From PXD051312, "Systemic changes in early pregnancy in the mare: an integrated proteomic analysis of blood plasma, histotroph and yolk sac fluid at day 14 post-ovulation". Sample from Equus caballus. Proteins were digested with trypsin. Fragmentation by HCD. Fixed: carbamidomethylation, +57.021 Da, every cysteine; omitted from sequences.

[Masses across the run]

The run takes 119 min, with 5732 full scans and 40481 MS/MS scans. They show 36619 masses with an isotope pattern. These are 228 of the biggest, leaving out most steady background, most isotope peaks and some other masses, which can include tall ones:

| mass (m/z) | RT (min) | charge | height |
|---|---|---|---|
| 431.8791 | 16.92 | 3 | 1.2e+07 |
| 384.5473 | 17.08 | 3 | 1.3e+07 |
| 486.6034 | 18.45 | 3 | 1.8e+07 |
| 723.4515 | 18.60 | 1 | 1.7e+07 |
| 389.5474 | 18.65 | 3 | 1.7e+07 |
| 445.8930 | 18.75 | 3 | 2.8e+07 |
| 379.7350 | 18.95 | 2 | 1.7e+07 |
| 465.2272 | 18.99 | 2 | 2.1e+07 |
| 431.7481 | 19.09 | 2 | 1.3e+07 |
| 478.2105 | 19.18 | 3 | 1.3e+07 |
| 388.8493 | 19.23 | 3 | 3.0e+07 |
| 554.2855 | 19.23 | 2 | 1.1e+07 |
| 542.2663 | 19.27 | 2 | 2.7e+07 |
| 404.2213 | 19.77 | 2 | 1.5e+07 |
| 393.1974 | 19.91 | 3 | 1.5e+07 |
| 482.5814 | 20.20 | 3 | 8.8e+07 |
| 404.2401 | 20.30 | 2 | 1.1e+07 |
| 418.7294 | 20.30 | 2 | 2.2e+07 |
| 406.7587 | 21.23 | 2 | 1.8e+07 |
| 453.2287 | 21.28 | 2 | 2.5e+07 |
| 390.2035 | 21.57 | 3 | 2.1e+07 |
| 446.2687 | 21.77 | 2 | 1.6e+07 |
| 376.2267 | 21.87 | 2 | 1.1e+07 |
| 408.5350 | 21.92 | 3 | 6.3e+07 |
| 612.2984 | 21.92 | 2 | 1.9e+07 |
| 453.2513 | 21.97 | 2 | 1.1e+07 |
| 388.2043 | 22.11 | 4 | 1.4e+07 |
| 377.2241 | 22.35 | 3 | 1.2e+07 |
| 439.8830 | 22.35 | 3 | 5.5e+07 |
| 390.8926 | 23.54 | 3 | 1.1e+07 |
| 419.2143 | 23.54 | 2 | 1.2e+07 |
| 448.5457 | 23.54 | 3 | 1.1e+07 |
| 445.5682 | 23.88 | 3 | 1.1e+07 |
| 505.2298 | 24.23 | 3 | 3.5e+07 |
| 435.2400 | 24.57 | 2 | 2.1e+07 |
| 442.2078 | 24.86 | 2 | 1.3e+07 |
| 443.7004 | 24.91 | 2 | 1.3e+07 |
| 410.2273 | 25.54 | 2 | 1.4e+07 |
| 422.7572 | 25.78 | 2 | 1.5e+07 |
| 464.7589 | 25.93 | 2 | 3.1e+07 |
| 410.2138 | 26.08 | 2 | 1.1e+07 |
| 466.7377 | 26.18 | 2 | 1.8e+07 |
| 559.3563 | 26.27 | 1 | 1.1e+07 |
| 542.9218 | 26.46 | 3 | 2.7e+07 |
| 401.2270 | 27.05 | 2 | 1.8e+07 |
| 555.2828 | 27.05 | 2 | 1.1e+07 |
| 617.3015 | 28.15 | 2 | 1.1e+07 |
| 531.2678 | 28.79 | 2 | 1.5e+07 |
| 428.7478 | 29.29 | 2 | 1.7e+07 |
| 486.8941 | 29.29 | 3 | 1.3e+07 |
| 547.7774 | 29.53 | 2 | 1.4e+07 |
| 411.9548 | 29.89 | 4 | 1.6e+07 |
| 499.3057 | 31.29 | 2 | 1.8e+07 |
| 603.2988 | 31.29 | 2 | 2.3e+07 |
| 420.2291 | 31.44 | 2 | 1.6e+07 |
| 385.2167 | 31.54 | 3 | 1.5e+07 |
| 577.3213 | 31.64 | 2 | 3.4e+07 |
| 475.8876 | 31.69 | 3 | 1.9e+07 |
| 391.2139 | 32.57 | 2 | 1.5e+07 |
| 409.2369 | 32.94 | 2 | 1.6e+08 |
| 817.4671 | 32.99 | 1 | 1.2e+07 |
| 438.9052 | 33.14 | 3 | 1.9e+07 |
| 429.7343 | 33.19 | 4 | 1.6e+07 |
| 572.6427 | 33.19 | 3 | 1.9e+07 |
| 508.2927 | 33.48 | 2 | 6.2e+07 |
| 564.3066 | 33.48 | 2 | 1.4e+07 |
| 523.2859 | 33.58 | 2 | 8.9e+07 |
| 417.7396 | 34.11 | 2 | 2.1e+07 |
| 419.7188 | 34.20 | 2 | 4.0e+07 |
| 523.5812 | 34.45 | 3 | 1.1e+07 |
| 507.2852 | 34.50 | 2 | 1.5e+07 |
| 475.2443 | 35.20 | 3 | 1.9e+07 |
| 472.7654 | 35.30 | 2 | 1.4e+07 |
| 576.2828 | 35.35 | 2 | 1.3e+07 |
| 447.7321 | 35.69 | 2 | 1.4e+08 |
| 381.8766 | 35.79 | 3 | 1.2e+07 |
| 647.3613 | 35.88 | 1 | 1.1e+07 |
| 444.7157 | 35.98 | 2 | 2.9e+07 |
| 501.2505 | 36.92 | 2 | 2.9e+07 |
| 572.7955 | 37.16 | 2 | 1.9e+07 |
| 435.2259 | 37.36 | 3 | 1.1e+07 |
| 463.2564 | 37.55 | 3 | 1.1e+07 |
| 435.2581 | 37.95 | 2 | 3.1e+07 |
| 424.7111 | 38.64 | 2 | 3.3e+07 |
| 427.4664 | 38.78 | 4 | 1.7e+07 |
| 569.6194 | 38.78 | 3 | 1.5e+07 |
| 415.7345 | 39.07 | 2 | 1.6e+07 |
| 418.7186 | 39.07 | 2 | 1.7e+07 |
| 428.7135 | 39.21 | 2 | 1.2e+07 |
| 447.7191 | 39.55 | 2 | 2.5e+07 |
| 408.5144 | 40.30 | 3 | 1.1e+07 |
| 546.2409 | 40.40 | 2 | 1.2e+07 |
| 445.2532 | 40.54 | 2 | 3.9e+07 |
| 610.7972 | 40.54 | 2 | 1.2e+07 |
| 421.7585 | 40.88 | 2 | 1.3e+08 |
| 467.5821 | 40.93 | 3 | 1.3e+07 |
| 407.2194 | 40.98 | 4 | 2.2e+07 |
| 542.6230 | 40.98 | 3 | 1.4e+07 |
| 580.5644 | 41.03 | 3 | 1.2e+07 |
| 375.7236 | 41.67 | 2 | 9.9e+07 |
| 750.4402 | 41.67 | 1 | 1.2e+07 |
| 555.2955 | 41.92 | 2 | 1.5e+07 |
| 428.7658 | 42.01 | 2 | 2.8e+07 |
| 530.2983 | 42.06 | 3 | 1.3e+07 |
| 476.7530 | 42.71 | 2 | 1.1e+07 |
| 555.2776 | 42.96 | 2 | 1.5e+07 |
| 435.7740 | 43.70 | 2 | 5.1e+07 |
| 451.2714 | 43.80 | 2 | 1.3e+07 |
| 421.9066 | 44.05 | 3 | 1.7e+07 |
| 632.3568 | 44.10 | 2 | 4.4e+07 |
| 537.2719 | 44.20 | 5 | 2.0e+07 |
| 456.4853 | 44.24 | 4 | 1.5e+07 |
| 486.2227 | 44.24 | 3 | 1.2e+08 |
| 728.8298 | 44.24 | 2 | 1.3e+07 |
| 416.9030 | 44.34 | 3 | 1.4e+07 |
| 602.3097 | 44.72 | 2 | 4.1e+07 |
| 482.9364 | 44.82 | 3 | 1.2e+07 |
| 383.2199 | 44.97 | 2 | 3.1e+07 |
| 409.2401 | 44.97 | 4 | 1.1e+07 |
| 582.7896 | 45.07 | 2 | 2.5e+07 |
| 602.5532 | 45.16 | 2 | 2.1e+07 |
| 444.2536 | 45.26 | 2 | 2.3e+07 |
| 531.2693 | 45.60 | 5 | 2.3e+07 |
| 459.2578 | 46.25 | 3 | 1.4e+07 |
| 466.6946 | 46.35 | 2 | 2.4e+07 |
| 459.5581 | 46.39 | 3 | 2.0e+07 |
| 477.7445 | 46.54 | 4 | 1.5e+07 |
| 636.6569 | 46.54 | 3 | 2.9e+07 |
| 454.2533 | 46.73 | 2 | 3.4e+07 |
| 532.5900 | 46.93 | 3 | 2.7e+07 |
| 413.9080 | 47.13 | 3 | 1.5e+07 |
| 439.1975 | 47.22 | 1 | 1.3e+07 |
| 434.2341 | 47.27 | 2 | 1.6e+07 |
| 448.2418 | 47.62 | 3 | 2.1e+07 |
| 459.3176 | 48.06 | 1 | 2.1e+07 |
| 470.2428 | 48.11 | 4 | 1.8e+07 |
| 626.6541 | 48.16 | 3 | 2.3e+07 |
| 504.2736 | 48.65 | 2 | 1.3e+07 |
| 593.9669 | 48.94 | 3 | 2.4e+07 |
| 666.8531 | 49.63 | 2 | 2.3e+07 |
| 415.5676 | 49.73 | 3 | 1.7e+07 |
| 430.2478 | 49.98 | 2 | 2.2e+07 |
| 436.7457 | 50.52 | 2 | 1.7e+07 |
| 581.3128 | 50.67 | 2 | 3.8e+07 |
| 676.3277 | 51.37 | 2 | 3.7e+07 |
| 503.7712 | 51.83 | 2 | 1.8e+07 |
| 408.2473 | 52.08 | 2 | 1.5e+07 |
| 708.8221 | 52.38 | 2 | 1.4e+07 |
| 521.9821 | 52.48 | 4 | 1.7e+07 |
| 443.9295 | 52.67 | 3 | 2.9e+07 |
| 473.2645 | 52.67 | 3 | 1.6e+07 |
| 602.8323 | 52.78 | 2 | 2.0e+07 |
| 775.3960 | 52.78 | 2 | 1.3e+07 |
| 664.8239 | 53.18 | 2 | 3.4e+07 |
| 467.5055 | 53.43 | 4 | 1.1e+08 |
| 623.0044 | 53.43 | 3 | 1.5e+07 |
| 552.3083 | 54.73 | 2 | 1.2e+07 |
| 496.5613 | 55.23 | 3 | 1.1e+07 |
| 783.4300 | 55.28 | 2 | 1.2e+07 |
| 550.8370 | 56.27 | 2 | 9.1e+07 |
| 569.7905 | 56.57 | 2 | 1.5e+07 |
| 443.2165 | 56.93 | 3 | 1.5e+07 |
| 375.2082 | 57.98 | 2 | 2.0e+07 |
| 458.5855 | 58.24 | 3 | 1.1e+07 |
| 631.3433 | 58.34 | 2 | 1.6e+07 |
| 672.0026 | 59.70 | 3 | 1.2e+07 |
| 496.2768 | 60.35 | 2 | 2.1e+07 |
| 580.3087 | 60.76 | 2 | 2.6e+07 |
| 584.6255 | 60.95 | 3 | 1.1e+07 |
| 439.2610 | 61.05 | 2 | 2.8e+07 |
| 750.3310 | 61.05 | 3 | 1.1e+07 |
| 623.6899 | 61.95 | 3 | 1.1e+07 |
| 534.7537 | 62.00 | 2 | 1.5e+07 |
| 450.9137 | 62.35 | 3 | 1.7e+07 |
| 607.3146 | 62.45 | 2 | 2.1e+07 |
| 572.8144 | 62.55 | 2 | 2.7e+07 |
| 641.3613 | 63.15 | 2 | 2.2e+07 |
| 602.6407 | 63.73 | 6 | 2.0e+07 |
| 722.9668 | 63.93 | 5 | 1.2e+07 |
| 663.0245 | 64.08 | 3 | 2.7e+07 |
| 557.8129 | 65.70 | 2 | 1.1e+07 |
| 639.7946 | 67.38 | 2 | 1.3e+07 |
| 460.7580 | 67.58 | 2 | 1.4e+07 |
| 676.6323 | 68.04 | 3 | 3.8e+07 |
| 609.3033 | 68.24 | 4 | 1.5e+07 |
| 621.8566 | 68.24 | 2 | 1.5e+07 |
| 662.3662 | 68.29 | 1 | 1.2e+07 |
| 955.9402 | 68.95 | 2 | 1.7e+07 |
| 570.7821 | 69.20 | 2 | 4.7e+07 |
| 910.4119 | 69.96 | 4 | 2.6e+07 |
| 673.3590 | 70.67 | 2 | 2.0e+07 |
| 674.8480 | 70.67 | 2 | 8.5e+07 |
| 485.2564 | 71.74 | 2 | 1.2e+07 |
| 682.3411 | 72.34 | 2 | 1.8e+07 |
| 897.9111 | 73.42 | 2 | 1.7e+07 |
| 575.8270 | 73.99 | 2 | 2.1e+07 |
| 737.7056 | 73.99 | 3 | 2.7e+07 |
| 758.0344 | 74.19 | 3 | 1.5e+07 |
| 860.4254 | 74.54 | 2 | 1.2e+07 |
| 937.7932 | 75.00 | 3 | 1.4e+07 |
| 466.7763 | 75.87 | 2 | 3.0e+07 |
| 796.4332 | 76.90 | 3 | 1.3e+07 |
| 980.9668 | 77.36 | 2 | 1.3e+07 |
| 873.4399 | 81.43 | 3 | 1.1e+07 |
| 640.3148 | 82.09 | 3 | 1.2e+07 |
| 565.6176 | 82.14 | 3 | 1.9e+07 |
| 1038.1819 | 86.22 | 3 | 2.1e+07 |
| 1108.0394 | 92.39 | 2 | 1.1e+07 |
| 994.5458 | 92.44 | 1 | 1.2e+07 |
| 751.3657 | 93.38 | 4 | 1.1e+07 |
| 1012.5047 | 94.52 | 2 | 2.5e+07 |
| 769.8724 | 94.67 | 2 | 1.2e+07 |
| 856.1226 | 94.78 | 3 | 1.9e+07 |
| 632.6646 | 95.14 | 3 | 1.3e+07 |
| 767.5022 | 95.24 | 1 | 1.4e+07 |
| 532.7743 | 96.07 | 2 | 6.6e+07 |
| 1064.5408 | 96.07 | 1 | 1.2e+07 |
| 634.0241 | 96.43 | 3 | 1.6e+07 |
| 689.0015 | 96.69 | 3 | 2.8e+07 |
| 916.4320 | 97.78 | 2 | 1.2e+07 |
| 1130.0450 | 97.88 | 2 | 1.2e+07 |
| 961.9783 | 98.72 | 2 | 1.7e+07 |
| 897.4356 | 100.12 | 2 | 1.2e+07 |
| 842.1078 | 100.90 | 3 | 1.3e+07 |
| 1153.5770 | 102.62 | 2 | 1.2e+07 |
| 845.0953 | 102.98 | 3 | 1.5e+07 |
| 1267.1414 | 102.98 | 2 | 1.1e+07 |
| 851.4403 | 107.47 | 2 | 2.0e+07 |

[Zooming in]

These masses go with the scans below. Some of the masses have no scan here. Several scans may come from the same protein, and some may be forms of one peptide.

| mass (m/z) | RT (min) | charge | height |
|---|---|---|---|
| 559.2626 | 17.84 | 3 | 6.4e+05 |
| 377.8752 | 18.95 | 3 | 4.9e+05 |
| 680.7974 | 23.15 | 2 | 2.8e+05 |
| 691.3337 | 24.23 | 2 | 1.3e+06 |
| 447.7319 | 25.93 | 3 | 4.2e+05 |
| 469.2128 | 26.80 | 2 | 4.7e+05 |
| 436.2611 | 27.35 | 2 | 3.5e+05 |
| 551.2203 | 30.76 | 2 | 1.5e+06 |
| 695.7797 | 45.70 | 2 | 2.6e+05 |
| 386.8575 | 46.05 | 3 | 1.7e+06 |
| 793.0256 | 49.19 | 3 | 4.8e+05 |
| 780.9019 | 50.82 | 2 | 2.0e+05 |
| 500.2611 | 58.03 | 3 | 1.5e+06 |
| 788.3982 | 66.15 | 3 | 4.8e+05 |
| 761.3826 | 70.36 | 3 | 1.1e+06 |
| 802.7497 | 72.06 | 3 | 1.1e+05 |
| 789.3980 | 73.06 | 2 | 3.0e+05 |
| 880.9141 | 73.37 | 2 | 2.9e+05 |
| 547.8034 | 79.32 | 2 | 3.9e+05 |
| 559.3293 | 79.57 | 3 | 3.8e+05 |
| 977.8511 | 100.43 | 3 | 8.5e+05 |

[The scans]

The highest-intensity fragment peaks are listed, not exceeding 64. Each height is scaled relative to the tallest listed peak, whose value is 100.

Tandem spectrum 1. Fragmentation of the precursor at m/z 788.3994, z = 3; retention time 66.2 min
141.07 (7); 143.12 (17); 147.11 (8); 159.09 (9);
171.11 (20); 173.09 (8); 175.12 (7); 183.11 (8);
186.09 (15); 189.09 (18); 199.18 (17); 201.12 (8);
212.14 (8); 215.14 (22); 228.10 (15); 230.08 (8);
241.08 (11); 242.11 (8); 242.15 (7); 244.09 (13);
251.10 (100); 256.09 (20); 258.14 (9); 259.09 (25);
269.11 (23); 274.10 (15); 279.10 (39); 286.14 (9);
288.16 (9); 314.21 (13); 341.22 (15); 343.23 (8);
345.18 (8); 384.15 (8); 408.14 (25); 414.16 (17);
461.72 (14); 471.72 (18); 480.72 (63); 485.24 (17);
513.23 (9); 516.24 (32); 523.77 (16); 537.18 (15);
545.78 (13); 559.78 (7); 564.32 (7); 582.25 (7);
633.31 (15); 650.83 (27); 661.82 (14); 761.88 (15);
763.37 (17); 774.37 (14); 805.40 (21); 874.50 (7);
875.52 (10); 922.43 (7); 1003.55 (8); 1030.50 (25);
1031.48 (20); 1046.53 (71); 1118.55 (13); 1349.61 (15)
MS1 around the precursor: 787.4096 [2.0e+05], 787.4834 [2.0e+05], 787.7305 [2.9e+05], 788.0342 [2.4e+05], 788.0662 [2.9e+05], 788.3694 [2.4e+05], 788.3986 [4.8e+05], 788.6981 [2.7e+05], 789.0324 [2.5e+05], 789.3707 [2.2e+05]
Proposed peptides:
1) ENPEKRYNVLGAETVLN(deam)QMR selected as M+1 (unlikely, 15%)
2) ENPEKRYNVLGAETVLNQMR selected as M+2 (unlikely, 10%)
3) ENPEKRYNVLGAETVLNQ(deam)MR selected as M+1 (unlikely, 5%)
The extra dalton could be deamidation or an isotope peak.
Source protein: Heterogeneous nuclear ribonucleoprotein U-like protein 2 (HNRNPUL2, A0A9L0SV08), if the peptide is right
Interpreted peaks for the leading candidate: y1 = 175.12 | b2 = 244.09 | b8 2+ = 516.24 | b11 2+ = 650.83 | b8 = 1031.48

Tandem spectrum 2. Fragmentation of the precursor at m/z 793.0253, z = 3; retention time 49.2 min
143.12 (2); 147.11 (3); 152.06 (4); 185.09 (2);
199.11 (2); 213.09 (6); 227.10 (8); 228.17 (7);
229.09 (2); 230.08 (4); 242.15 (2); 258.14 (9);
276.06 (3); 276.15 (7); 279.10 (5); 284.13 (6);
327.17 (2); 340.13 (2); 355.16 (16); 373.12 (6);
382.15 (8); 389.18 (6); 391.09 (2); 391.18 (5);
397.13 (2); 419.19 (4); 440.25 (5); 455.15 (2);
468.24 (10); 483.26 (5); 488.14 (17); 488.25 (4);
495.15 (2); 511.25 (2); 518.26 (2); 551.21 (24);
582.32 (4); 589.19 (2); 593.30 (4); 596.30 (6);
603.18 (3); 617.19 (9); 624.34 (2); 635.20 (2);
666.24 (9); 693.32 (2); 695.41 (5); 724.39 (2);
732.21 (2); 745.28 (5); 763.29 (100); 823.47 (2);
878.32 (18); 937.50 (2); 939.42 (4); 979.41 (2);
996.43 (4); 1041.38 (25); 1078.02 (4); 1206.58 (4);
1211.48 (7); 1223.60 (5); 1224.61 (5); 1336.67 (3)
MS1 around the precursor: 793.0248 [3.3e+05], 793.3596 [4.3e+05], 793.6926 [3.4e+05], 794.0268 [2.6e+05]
Proposed peptides:
1) VKPEGAIQNNDGLYDPDCDEK (confident, 99%)
Source protein: Epithelial cell adhesion molecule (EPCAM, F6R6Z6)
Interpreted peaks: y1 = 147.11 | int. DP-CO = 185.09 | int. PE-CO = 199.11 | int. DP = 213.09 | int. PE = 227.10 | b2 = 228.17 | int. NN = 229.09 | int. ND = 230.08 | int. IQ = 242.15 | y2-H2O = 258.14 | int. DC = 276.06 | y2 = 276.15 | int. YD = 279.10 | int. PEG = 284.13 | int. PEGA = 355.16 | int. PDC = 373.12 | y6 2+ = 382.15 | int. DCD = 391.09 | y3 = 391.18 | int. PEGAI = 468.24 | int. DPDC = 488.14 | y4 = 551.21 | b6 = 582.32 | int. PEGAIQ = 596.30 | int. PDCDE = 617.19 | y5 = 666.24 | b7 = 695.41 | y6-H2O = 745.28 | y6 = 763.29 | b8 = 823.47 | y7 = 878.32 | b9 = 937.50 | y8 = 1041.38 | b12-NH3 = 1206.58 | y10 = 1211.48 | b12 = 1223.60 | b12 isotope = 1224.61 | b13 = 1336.67

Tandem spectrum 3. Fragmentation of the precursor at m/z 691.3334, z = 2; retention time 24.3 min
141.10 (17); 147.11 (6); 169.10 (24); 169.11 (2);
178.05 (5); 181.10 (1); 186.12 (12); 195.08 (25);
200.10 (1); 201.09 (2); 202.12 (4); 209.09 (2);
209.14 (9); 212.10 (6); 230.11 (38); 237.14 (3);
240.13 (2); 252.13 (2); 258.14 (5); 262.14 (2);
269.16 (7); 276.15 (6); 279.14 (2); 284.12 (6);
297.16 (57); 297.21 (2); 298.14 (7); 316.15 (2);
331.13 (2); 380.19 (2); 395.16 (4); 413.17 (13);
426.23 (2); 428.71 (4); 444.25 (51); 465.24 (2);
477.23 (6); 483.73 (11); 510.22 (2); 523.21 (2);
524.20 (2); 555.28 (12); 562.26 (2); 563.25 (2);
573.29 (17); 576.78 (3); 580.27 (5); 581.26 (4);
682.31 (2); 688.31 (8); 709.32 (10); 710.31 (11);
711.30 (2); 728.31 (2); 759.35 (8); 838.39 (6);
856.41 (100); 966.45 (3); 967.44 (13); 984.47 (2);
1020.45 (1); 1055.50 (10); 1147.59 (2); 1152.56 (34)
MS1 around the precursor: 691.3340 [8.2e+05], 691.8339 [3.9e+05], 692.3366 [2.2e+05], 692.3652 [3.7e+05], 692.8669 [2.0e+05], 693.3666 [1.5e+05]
Proposed peptides:
1) TQPAQPADEPAEK (confident, 99%)
Source protein: Proteasome subunit alpha type (PSMA1, F6WZW6)
Interpreted peaks: int. PA-CO = 141.10 | y1 = 147.11 | int. PA = 169.10 | int. AQ = 200.10 | int. AE = 201.09 | a2 = 202.12 | b2-H2O = 212.10 | b2 = 230.11 | y2-H2O = 258.14 | y2 = 276.15 | int. PAD = 284.12 | int. QPA = 297.16 | int. EPA = 298.14 | b4-H2O = 380.19 | int. PADE = 413.17 | y4-H2O = 426.23 | y8 2+ = 428.71 | y4 = 444.25 | int. PAQPA = 465.24 | y9-H2O 2+ = 483.73 | int. PADEP = 510.22 | y5-H2O = 555.28 | y5 = 573.29 | y11 2+ = 576.78 | int. PAQPAD = 580.27 | int. PADEPA = 581.26 | y6 = 688.31 | y7 = 759.35 | y8-H2O = 838.39 | y8 = 856.41 | y9-H2O = 966.45 | y9-NH3 = 967.44 | y9 = 984.47 | y10 = 1055.50 | y11 = 1152.56

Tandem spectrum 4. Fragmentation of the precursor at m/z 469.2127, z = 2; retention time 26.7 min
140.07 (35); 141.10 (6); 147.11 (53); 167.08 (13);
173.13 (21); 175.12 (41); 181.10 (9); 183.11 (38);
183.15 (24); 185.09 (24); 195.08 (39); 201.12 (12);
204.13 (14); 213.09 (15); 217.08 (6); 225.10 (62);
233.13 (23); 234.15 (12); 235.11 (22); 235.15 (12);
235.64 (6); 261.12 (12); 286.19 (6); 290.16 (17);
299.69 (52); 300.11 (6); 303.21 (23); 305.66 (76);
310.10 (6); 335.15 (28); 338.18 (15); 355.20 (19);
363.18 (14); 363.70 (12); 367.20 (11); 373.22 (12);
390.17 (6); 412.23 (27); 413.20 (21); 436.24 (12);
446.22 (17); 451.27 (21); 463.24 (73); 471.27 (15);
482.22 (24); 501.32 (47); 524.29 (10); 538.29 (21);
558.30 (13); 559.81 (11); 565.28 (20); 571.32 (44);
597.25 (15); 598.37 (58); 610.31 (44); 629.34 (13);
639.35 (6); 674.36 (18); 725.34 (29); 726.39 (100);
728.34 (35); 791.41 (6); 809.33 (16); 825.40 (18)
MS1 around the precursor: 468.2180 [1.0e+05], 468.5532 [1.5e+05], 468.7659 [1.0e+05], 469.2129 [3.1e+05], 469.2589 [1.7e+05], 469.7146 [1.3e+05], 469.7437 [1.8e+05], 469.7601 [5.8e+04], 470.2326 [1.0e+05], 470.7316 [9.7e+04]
Proposed peptides:
1) DPDFKCR (confident, 98%)
Source protein: Protein diaphanous homolog 1 (DIAPH1, F6Y6I7)
Interpreted peaks: y1 = 175.12 | a2 = 185.09 | b2-H2O = 195.08 | b2 = 213.09 | y4 2+ = 305.66 | b3-H2O = 310.10 | y2 = 335.15 | y5 2+ = 363.18 | y3-NH3 = 446.22 | y3 = 463.24 | y4 = 610.31 | y5 = 725.34

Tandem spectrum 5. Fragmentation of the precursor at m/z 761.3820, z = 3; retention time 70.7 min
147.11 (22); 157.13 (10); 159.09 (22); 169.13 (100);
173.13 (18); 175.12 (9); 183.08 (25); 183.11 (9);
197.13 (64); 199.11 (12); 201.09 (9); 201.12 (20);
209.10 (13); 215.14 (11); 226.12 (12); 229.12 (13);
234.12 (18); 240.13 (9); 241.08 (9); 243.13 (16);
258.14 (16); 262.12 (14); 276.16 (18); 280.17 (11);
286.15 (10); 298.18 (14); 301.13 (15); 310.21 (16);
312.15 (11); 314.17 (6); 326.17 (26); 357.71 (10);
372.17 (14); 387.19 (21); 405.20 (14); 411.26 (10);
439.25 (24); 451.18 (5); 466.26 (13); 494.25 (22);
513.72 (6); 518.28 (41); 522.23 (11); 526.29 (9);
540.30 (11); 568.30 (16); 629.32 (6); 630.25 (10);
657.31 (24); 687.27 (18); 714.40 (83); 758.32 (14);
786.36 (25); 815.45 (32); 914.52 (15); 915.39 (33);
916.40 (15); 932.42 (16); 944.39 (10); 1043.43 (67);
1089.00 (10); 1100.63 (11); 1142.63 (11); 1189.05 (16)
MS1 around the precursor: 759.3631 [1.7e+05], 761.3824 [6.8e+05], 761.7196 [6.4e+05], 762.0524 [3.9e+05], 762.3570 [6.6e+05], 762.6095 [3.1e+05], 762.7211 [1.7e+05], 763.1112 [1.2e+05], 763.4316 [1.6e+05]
Proposed peptides:
1) VWAHYEEQPVEVTPVLEEK (confident, 99%)
Source protein: Staphylococcal nuclease domain-containing protein (SND1, F6PZ47)
Interpreted peaks: y1 = 147.11 | W immonium = 159.09 | y2-H2O = 258.14 | y2 = 276.16 | int. VTP-H2O = 280.17 | b2 = 286.15 | int. VTP = 298.18 | int. PVL = 310.21 | int. PVE = 326.17 | y6 2+ = 357.71 | y3-H2O = 387.19 | y3 = 405.20 | int. TPVL = 411.26 | int. PVLE = 439.25 | a4 = 466.26 | b4 = 494.25 | b8-NH3 2+ = 513.72 | y4 = 518.28 | b8 2+ = 522.23 | int. PVEVT = 526.29 | int. PVLEE = 568.30 | a5 = 629.32 | b5 = 657.31 | y6 = 714.40 | b6 = 786.36 | y7 = 815.45 | y8 = 914.52 | y10 = 1142.63

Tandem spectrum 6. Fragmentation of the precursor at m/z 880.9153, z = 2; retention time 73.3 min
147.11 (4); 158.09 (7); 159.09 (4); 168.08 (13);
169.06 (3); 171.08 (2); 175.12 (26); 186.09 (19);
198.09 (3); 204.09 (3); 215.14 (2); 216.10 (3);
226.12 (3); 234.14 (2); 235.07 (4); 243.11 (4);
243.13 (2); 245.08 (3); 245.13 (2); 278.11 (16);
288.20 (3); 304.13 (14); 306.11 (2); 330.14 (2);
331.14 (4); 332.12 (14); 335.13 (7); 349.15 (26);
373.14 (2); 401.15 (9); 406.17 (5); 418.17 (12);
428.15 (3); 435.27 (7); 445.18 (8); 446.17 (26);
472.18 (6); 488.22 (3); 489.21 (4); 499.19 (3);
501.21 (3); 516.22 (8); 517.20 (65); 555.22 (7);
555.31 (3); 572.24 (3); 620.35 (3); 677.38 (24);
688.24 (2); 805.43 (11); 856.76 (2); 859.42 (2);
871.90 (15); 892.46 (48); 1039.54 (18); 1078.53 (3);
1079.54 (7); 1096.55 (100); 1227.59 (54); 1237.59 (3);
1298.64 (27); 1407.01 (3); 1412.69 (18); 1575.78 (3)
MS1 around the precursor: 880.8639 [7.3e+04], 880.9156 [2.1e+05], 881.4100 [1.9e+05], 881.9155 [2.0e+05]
Proposed peptides:
1) QGYNAMGFSQGGQFLR (confident, 99%)
Source protein: Palmitoyl-protein thioesterase 1 (PPT1, A0A3Q2HPS3)
Interpreted peaks: a2 = 158.09 | b2-H2O = 168.08 | b2-NH3 = 169.06 | y1 = 175.12 | b2 = 186.09 | int. SQ-H2O = 198.09 | int. SQ = 216.10 | int. QGG = 243.11 | int. YN = 278.11 | y2 = 288.20 | int. SQGG = 330.14 | b3-H2O = 331.14 | b3-NH3 = 332.12 | int. GYN = 335.13 | b3 = 349.15 | int. GYNA = 406.17 | y3 = 435.27 | b4-H2O = 445.18 | b4-NH3 = 446.17 | b5-H2O = 516.22 | b5-NH3 = 517.20 | y5 = 620.35 | y6 = 677.38 | y7 = 805.43 | p-H2O 2+ = 871.90 | y8 = 892.46 | y9 = 1039.54 | y10-NH3 = 1079.54 | y10 = 1096.55 | y11 = 1227.59 | y12 = 1298.64 | y13 = 1412.69

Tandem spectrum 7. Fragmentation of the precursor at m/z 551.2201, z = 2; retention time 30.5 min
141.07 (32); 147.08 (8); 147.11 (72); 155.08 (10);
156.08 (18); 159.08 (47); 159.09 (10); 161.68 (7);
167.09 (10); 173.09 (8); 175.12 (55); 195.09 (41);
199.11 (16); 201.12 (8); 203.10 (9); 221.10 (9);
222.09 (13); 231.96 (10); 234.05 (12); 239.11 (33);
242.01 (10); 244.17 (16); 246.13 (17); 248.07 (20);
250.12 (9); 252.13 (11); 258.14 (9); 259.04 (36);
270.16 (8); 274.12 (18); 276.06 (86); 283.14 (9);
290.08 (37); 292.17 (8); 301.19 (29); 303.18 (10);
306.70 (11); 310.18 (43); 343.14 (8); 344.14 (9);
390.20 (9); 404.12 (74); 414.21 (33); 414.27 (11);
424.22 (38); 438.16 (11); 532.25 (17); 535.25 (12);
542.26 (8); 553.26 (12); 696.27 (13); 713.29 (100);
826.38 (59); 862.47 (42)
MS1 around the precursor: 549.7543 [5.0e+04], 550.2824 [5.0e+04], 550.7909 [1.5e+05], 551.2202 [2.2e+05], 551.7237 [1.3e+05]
Proposed peptides:
1) DCICENYK (confident, 99%)
Source protein: Epithelial cell adhesion molecule (EPCAM, F6R6Z6)
Interpreted peaks: y1 = 147.11 | a2 = 248.07 | b2 = 276.06 | y2 = 310.18 | int. CEN = 404.12 | y3 = 424.22 | y4-H2O = 535.25 | y4 = 553.26 | y5-NH3 = 696.27 | y5 = 713.29 | y6 = 826.38

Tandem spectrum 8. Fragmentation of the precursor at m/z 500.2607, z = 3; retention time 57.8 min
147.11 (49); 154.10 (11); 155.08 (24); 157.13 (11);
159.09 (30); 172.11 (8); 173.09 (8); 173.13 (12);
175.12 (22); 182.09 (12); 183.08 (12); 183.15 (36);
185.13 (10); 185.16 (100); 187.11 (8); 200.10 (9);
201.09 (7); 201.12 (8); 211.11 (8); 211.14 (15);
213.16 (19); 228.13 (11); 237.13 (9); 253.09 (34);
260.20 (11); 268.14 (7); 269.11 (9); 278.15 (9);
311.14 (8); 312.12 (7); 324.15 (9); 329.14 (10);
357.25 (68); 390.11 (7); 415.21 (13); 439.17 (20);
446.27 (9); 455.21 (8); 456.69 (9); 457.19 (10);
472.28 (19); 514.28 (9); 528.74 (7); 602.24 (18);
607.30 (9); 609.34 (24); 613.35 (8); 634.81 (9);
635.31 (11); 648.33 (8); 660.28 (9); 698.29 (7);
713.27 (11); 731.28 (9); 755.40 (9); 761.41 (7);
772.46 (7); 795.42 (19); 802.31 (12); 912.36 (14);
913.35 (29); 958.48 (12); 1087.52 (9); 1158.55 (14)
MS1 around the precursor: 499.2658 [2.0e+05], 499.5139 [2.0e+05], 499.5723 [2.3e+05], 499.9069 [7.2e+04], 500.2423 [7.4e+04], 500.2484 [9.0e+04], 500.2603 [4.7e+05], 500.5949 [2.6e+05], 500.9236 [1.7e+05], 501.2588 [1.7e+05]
Proposed peptides:
1) LVQAEYWHDPIK (confident, 99%)
Source protein: Palmitoyl-protein thioesterase 1 (PPT1, A0A3Q2HPS3)
Interpreted peaks: y1 = 147.11 | W immonium = 159.09 | int. QA-CO = 172.11 | int. AE-CO = 173.09 | int. AE-H2O = 183.08 | int. PI-CO = 183.15 | a2 = 185.16 | int. QA = 200.10 | int. AE = 201.09 | int. PI = 211.14 | b2 = 213.16 | int. VQ = 228.13 | int. HD = 253.09 | y2 = 260.20 | int. QAE-H2O = 311.14 | int. WH = 324.15 | int. QAE = 329.14 | y3 = 357.25 | int. WHD = 439.17 | y4 = 472.28 | int. YWHD = 602.24 | y5 = 609.34 | y10-H2O 2+ = 634.81 | y10-NH3 2+ = 635.31 | y6 = 795.42 | y7 = 958.48 | y8 = 1087.52 | y9 = 1158.55

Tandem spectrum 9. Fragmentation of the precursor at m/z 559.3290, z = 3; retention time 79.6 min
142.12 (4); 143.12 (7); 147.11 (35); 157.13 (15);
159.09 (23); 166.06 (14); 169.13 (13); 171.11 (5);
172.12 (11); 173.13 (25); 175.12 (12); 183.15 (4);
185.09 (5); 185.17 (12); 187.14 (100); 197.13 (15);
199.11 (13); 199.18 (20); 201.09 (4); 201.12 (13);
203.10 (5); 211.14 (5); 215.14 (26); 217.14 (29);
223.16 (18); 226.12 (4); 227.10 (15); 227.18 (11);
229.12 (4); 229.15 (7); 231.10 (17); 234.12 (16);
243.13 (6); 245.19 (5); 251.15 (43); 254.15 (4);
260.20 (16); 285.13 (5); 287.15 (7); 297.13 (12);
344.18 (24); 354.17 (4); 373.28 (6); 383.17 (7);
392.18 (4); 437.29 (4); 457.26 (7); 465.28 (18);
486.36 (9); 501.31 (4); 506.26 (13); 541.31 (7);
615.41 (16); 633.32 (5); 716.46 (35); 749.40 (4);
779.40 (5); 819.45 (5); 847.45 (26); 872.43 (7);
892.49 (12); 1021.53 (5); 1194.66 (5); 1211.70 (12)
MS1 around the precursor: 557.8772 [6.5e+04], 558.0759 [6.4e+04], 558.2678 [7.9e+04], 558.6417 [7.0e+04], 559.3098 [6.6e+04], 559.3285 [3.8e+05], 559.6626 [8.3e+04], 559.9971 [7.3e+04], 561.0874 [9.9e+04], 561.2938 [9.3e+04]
Proposed peptides:
1) TILHPNGNITELLLK (confident, 99%)
Source protein: Staphylococcal nuclease domain-containing protein (SND1, F6PZ47)
Interpreted peaks: y1 = 147.11 | y3 2+ = 187.14 | b2-H2O = 197.13 | b2 = 215.14 | y2 = 260.20 | int. ITE = 344.18 | y3 = 373.28 | int. PNGN = 383.17 | a4 = 437.29 | int. ITEL = 457.26 | b4 = 465.28 | y4 = 486.36 | y5 = 615.41 | y6 = 716.46 | a8 = 819.45 | b8 = 847.45 | y11-NH3 = 1194.66 | y11 = 1211.70

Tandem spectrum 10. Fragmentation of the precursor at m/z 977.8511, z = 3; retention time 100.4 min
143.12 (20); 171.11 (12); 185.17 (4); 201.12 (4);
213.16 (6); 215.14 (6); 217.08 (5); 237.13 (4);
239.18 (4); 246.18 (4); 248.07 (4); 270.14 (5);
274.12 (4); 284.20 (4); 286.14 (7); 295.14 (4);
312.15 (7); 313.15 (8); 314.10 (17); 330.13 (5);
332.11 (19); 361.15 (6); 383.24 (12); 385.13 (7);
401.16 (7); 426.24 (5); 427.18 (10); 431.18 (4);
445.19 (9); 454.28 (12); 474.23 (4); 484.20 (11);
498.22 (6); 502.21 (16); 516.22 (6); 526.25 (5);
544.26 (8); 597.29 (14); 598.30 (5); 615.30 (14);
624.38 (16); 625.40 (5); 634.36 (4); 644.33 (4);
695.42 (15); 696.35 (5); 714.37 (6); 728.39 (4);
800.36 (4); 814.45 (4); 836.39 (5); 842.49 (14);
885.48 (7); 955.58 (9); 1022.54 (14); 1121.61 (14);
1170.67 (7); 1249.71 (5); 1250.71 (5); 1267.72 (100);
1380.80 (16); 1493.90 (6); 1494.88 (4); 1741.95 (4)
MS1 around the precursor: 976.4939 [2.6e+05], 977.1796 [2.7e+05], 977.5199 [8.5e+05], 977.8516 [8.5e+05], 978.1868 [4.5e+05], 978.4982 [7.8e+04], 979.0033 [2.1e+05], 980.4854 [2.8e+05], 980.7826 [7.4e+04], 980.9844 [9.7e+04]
Proposed peptides:
1) AVDDTIVLSSSTSCLLPSQLFAGLAHVK selected as M+2 (confident, 99%)
Source protein: Crystallin lambda 1 (CRYL1, F7B232)
Interpreted peaks: a2 = 143.12 | b2 = 171.11 | int. IV-CO = 185.17 | int. LS = 201.12 | int. IV = 213.16 | int. TI = 215.14 | int. DT = 217.08 | int. HV = 237.13 | y2 = 246.18 | int. SC = 248.07 | int. CL = 274.12 | b3 = 286.14 | int. PSQ-H2O = 295.14 | int. PSQ = 313.15 | int. DDT-H2O = 314.10 | int. VDD = 330.13 | int. DDT = 332.11 | int. SCL = 361.15 | y3 = 383.24 | b4 = 401.16 | int. VDDT = 431.18 | int. DDTI = 445.19 | y4 = 454.28 | b5-H2O = 484.20 | b5 = 502.21 | b6-H2O = 597.29 | b6 = 615.30 | y6 = 624.38 | y12 2+ = 634.36 | y7 = 695.42 | b7-H2O = 696.35 | b7 = 714.37 | y8 = 842.49 | y9 = 955.58 | y11 = 1170.67 | y12-H2O = 1249.71 | y12-H2O isotope = 1250.71 | y12 = 1267.72 | y13 = 1380.80

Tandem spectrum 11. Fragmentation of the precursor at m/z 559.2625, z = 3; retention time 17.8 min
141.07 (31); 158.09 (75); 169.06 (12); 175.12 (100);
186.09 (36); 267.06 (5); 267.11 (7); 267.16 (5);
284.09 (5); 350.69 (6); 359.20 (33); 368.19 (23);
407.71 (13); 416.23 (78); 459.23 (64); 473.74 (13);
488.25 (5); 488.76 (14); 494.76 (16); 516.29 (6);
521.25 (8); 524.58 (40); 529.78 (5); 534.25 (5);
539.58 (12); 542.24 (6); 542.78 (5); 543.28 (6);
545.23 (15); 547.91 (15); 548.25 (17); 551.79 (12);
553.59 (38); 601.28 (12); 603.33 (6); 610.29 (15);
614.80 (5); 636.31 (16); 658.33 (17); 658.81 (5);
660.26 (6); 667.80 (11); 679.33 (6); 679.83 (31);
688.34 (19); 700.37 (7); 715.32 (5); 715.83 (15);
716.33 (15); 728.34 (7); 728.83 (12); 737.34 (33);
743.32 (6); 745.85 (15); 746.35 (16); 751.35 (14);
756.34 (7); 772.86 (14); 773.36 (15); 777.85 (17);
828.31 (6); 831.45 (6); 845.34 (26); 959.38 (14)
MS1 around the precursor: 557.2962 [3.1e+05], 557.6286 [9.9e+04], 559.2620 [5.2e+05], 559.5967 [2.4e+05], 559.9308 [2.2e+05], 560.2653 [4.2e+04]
Proposed peptides:
1) NADSADRDNPSTTRR (confident, 99%)
Source protein: UDP-N-acetylhexosamine pyrophosphorylase-like protein 1 (UAP1L1, A0A3Q2GW03)
Interpreted peaks: a2 = 158.09 | b2-NH3 = 169.06 | y1 = 175.12 | b2 = 186.09 | y4 2+ = 267.16 | b3-NH3 = 284.09 | y6-NH3 2+ = 350.69 | y6 2+ = 359.20 | y7-NH3 2+ = 407.71 | y7 2+ = 416.23 | y12 3+ = 459.23 | y8 2+ = 473.74 | y4-NH3 = 516.29 | y14 3+ = 521.25 | y9-H2O 2+ = 542.78 | y9-NH3 2+ = 543.28 | y9 2+ = 551.79 | p-NH3 3+ = 553.59 | y5-NH3 = 603.33 | y11-NH3 2+ = 636.31 | y12-H2O 2+ = 679.33 | y12-NH3 2+ = 679.83 | y12 2+ = 688.34 | y6-NH3 = 700.37 | y13-NH3 2+ = 737.34 | y13 2+ = 745.85 | y13 2+ isotope = 746.35 | y14-NH3 2+ = 772.86 | y14-NH3 2+ isotope = 773.36 | b8-NH3 = 828.31 | b8 = 845.34 | b9 = 959.38

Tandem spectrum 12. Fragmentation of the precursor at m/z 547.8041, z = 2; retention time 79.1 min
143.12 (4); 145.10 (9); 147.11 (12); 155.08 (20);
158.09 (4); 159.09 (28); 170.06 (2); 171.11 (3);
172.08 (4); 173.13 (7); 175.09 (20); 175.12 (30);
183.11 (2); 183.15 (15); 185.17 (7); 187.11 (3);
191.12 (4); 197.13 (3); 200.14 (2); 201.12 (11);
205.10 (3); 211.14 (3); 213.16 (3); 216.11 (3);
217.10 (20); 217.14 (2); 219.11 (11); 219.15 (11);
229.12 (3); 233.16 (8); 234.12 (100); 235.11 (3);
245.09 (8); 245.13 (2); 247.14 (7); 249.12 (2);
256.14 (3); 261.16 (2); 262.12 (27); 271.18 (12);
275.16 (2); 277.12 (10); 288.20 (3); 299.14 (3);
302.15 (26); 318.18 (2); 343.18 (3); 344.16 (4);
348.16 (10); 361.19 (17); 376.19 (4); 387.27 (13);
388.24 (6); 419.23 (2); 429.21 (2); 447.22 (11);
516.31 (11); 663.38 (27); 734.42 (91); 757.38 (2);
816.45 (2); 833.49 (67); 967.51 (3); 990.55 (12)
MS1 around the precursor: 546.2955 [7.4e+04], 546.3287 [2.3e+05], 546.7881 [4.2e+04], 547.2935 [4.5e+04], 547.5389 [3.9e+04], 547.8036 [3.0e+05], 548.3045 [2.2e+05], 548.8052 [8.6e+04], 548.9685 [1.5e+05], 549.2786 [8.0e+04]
Proposed peptides:
1) NFVAFEVLR (confident, 99%)
Source protein: UDP-N-acetylhexosamine pyrophosphorylase-like protein 1 (UAP1L1, A0A3Q2GW03)
Interpreted peaks: int. VA-CO = 143.12 | y1-NH3 = 158.09 | int. VA = 171.11 | y1 = 175.12 | int. VL-CO = 185.17 | int. AF-CO = 191.12 | int. EV-CO = 201.12 | int. VL = 213.16 | int. AF = 219.11 | int. FV-CO = 219.15 | int. EV = 229.12 | a2 = 234.12 | b2-NH3 = 245.09 | int. FV = 247.14 | int. FE-CO = 249.12 | b2 = 262.12 | y2-NH3 = 271.18 | int. FE = 277.12 | y2 = 288.20 | int. FVA = 318.18 | b3-H2O = 343.18 | b3-NH3 = 344.16 | int. AFE = 348.16 | b3 = 361.19 | int. FEV = 376.19 | y3 = 387.27 | int. VAFE = 447.22 | y4 = 516.31 | y5 = 663.38 | y6 = 734.42 | y7 = 833.49

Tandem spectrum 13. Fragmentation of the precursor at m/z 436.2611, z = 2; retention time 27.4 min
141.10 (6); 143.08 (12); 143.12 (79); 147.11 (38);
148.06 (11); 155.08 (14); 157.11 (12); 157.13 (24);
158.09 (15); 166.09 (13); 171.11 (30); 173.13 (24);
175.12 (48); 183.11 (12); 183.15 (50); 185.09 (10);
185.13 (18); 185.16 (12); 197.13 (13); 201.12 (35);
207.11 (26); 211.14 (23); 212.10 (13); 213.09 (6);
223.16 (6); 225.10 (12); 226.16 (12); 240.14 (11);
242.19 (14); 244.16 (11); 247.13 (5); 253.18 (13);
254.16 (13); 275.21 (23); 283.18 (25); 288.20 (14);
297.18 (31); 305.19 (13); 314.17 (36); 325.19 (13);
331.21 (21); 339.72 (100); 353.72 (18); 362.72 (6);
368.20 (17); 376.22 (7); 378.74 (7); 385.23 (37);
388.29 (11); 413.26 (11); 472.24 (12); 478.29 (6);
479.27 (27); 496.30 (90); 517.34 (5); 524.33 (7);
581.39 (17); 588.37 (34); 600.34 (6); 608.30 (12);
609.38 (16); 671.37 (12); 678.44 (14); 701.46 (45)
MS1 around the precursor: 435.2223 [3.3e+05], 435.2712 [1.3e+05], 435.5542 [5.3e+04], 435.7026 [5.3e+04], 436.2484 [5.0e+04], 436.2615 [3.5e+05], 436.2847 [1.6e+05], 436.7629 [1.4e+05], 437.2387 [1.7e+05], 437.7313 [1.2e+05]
Proposed peptides:
1) RPNKPLF (probable, 90%)
Source protein: NAD(P)H-hydrate epimerase (NAXE, A0A3Q2LNW9)
Interpreted peaks: y1 = 166.09 | b2 = 254.16 | b5 2+ = 297.18 | b6 2+ = 353.72 | b3 = 368.20 | y3 = 376.22 | b4-H2O = 478.29 | b4-NH3 = 479.27 | b4 = 496.30

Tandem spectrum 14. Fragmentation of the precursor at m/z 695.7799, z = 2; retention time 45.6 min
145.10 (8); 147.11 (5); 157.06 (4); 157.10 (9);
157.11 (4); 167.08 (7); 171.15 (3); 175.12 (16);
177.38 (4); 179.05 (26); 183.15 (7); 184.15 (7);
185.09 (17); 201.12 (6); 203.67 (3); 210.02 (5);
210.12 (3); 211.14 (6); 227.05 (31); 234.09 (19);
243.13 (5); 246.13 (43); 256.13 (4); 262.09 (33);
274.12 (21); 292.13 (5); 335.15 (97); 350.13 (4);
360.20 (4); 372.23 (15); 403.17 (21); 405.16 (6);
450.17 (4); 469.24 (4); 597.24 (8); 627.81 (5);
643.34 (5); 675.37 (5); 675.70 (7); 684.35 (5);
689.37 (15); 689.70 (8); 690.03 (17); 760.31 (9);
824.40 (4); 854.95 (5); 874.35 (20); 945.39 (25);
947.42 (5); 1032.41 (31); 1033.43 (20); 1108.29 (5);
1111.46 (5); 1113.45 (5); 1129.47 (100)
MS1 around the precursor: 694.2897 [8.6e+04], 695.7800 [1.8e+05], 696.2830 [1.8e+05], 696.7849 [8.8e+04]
Proposed peptides:
1) TCPSANYFDCR (confident, 99%)
Source protein: Proteasome subunit alpha type (PSMA1, F6WZW6)
Interpreted peaks: int. PS-CO = 157.10 | y1-H2O = 157.11 | int. PS-H2O = 167.08 | y1 = 175.12 | int. PS = 185.09 | a2 = 234.09 | int. PSA = 256.13 | b2 = 262.09 | y2 = 335.15 | y3 = 450.17 | y4 = 597.24 | y5 = 760.31 | y6 = 874.35 | y7 = 945.39 | y8 = 1032.41 | y9-H2O = 1111.46 | y9 = 1129.47

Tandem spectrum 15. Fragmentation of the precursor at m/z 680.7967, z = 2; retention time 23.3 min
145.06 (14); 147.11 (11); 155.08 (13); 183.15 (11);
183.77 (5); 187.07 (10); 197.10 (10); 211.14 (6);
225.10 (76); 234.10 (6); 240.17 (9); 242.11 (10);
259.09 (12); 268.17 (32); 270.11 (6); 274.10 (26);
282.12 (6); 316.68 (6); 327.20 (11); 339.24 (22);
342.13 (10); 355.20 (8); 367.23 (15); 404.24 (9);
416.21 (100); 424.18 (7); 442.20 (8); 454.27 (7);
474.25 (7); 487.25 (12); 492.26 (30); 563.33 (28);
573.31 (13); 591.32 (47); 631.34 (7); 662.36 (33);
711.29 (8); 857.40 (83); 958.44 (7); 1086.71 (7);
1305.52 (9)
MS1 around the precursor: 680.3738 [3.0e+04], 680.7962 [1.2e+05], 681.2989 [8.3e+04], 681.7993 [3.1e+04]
Proposed peptides:
1) SGEETPGSEAPGDK (confident, 99%)
Source protein: Heterogeneous nuclear ribonucleoprotein U-like protein 2 (HNRNPUL2, A0A9L0SV08)
Interpreted peaks: b2 = 145.06 | y1 = 147.11 | int. PGS = 242.11 | int. PGD = 270.11 | b3 = 274.10 | y4 = 416.21 | y5 = 487.25 | y9 = 857.40 | y10 = 958.44

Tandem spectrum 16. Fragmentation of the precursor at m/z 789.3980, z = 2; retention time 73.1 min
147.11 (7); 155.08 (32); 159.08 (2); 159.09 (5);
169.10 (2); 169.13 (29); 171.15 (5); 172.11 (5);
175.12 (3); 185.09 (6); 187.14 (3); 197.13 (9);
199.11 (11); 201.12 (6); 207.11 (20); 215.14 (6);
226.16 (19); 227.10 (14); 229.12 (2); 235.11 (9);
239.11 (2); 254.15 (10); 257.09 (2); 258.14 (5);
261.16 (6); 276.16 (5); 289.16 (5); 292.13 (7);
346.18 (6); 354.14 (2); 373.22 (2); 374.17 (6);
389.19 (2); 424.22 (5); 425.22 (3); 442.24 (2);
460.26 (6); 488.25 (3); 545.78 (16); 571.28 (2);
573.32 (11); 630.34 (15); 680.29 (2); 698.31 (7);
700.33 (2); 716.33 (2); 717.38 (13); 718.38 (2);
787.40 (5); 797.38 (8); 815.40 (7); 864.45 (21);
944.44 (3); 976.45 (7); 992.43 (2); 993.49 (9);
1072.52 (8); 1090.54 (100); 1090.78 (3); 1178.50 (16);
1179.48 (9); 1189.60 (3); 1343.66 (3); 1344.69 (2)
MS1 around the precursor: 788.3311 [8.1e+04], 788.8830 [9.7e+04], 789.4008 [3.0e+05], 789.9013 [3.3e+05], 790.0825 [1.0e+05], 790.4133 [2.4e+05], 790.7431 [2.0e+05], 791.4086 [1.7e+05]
Proposed peptides:
1) SFGPVPEFSGPTVEK (confident, 99%)
Source protein: Crystallin lambda 1 (CRYL1, F7B232)
Interpreted peaks: y1 = 147.11 | int. GP = 155.08 | int. PV-CO = 169.13 | int. PV = 197.13 | int. PT = 199.11 | int. TV = 201.12 | a2 = 207.11 | int. PE = 227.10 | int. VE = 229.12 | b2 = 235.11 | int. GPV = 254.15 | y2-H2O = 258.14 | y2 = 276.16 | b3 = 292.13 | int. PEF = 374.17 | b4 = 389.19 | a5 = 460.26 | b5 = 488.25 | y10 2+ = 545.78 | y5 = 573.32 | y6 = 630.34 | y7 = 717.38 | y8 = 864.45 | y9-NH3 = 976.45 | y9 = 993.49 | y10-H2O = 1072.52 | y10 = 1090.54 | y11 = 1189.60

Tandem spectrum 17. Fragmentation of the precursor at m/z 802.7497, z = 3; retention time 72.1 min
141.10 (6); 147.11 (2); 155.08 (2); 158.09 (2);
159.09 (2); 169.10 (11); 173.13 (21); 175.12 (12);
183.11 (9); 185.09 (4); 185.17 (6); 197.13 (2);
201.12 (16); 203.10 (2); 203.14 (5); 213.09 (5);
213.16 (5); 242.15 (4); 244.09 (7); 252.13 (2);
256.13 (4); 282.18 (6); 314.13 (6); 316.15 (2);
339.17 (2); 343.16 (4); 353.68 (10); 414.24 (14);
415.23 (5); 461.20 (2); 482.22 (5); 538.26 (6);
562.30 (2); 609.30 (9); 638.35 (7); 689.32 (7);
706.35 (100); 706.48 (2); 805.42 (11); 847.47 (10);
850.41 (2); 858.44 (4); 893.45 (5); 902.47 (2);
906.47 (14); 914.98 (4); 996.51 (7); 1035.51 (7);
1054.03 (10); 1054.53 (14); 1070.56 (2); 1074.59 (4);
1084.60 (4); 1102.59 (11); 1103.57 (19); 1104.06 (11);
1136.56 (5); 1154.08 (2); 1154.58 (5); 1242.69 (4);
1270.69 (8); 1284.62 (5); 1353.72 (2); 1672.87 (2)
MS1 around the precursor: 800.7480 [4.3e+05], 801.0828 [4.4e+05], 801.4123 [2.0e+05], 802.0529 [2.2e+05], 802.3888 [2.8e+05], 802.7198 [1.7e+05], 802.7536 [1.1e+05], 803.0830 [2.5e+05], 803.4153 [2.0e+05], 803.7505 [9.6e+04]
Proposed peptides:
1) VTVDYIRPASPATETVPAFSER (confident, 99%)
Source protein: Staphylococcal nuclease domain-containing protein (SND1, F6PZ47)
Interpreted peaks: int. PA-CO = 141.10 | y1-NH3 = 158.09 | int. PA = 169.10 | a2 = 173.13 | y1 = 175.12 | b2-H2O = 183.11 | int. SP = 185.09 | int. VP = 197.13 | b2 = 201.12 | int. PAS = 256.13 | b3-H2O = 282.18 | y6 2+ = 353.68 | b7-H2O 2+ = 415.23 | y4 = 538.26 | y5 = 609.30 | y6-NH3 = 689.32 | y6 = 706.35 | y7 = 805.42 | b7 = 847.47 | y16 2+ = 858.44 | y8 = 906.47 | y17 2+ = 914.98 | y18 2+ = 996.51 | y9 = 1035.51 | y19 2+ = 1054.03 | y19 2+ isotope = 1054.53 | a10 = 1074.59 | b10 = 1102.59 | y20 2+ = 1103.57 | y10 = 1136.56 | y21 2+ = 1154.08 | y21 2+ isotope = 1154.58 | a12 = 1242.69 | b12 = 1270.69 | b13-H2O = 1353.72

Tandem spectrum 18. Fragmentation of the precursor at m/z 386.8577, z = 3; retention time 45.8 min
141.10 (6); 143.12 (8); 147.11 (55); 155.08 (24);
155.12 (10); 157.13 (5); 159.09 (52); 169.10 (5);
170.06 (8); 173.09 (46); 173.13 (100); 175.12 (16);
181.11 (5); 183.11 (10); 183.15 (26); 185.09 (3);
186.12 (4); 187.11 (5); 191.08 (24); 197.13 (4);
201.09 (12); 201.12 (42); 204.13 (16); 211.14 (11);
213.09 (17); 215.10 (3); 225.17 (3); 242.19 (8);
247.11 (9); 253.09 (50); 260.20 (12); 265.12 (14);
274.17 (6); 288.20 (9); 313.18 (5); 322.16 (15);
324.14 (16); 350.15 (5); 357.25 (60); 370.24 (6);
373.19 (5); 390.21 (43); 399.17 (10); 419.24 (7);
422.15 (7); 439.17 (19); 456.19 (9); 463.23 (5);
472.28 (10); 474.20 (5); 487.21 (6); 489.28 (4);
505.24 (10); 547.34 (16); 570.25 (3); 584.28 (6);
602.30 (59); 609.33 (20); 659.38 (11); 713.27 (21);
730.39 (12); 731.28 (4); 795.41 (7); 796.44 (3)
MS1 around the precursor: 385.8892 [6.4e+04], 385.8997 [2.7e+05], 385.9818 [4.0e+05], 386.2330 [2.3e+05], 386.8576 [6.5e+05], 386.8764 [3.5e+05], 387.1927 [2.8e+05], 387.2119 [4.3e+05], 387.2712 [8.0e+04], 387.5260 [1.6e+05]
Compared with scan 8, this peptide measures about 340.21 Da lighter. Recurring here: that scan's y1, y2, y3, y4, y5 and y6.
Proposed peptides:
1) AEYWHDPIK (confident, 99%)
Source protein: Palmitoyl-protein thioesterase 1 (PPT1, A0A3Q2HPS3)
Interpreted peaks: y1 = 147.11 | W immonium = 159.09 | a2 = 173.09 | b2 = 201.09 | y2-H2O = 242.19 | y2 = 260.20 | int. HDP = 350.15 | y3 = 357.25 | int. WHD = 439.17 | int. HDPI = 463.23 | y4 = 472.28 | int. YWH = 487.21 | y5 = 609.33 | y6 = 795.41

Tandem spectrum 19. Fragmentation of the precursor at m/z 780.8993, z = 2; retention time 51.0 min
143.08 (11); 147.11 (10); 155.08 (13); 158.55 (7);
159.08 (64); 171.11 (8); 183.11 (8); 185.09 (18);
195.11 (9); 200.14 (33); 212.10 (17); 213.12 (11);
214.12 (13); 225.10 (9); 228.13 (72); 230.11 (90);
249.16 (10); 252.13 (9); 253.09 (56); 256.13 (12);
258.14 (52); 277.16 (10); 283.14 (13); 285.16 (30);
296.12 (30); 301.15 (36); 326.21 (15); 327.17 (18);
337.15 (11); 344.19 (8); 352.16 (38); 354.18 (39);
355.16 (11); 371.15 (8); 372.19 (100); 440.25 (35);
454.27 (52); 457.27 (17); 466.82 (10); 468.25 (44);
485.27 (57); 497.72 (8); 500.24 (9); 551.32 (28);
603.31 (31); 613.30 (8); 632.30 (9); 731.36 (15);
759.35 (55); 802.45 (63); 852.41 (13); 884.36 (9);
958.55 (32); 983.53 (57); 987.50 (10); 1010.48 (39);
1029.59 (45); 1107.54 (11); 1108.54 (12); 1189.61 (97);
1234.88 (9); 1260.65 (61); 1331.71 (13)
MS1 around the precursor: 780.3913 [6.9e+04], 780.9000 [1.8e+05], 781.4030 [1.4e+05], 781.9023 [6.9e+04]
Proposed peptides:
1) SAAAACARPPGPPPGLA (confident, 99%)
Source protein: UDP-N-acetylhexosamine pyrophosphorylase-like protein 1 (UAP1L1, A0A3Q2GW03)
Interpreted peaks: int. AA = 143.08 | int. PG = 155.08 | b2 = 159.08 | int. GL = 171.11 | int. PP = 195.11 | b3-H2O = 212.10 | int. AAA = 214.12 | b3 = 230.11 | int. PPG = 252.13 | b4-H2O = 283.14 | int. AAAA = 285.16 | b4 = 301.15 | a5 = 344.19 | b5-H2O = 354.18 | b5 = 372.19 | y5 = 454.27 | y6 = 551.32 | b8 = 759.35 | y9 = 802.45 | y10 = 958.55 | b11 = 1010.48 | y11 = 1029.59 | b12 = 1107.54 | b12 isotope = 1108.54 | y12 = 1189.61 | y13 = 1260.65

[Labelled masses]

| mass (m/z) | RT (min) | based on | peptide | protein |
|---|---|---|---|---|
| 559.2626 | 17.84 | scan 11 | NADSADRDNPSTTRR | UAP1L1 |
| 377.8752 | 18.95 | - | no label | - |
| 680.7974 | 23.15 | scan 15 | SGEETPGSEAPGDK | HNRNPUL2 |
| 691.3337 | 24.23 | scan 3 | TQPAQPADEPAEK | PSMA1 |
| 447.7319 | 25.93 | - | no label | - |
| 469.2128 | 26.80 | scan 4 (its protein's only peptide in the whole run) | DPDFKCR | DIAPH1 (rests on one peptide) |
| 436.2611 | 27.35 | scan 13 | RPNKPLF | NAXE |
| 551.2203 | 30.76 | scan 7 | DCICENYK | EPCAM |
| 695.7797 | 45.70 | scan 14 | TCPSANYFDCR | PSMA1 |
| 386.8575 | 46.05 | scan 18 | AEYWHDPIK | PPT1 |
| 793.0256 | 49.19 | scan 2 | VKPEGAIQNNDGLYDPDCDEK | EPCAM |
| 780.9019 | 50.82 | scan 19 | SAAAACARPPGPPPGLA | UAP1L1 |
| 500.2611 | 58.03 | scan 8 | LVQAEYWHDPIK | PPT1 |
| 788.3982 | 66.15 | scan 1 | ENPEKRYNVLGAETVLN(deam)QMR selected as M+1 (only a guess) | HNRNPUL2, if the peptide is right |
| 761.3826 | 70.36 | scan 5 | VWAHYEEQPVEVTPVLEEK | SND1 |
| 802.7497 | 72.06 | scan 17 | VTVDYIRPASPATETVPAFSER | SND1 |
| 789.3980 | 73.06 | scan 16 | SFGPVPEFSGPTVEK | CRYL1 |
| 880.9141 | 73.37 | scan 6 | QGYNAMGFSQGGQFLR | PPT1 |
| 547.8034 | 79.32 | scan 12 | NFVAFEVLR | UAP1L1 |
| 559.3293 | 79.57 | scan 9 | TILHPNGNITELLLK | SND1 |
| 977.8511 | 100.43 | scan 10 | AVDDTIVLSSSTSCLLPSQLFAGLAHVK selected as M+2 | CRYL1 |

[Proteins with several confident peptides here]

- Scans 2 and 7: 2 peptides of Epithelial cell adhesion molecule (EPCAM, F6R6Z6). These scans cover residues 23-30 and 79-99 of its 311 residues.
- Scans 3 and 14: 2 peptides of Proteasome subunit alpha type (PSMA1, F6WZW6). These scans cover residues 160-170 and 257-269 of its 276 residues.
- Scans 5, 9 and 17: 3 peptides of Staphylococcal nuclease domain-containing protein (SND1, F6PZ47). These scans cover residues 276-290, 417-438 and 695-713 of its 947 residues.
- Scans 6, 8 and 18: 3 peptides of Palmitoyl-protein thioesterase 1 (PPT1, A0A3Q2HPS3). These scans cover residues 107-122 and 180-191 of its 306 residues.
- Scans 10 and 16: 2 peptides of Crystallin lambda 1 (CRYL1, F7B232). These scans cover residues 96-123 and 249-263 of its 303 residues.
- Scans 11, 12 and 19: 3 peptides of UDP-N-acetylhexosamine pyrophosphorylase-like protein 1 (UAP1L1, A0A3Q2GW03). These scans cover residues 52-68, 394-402 and 411-425 of its 504 residues.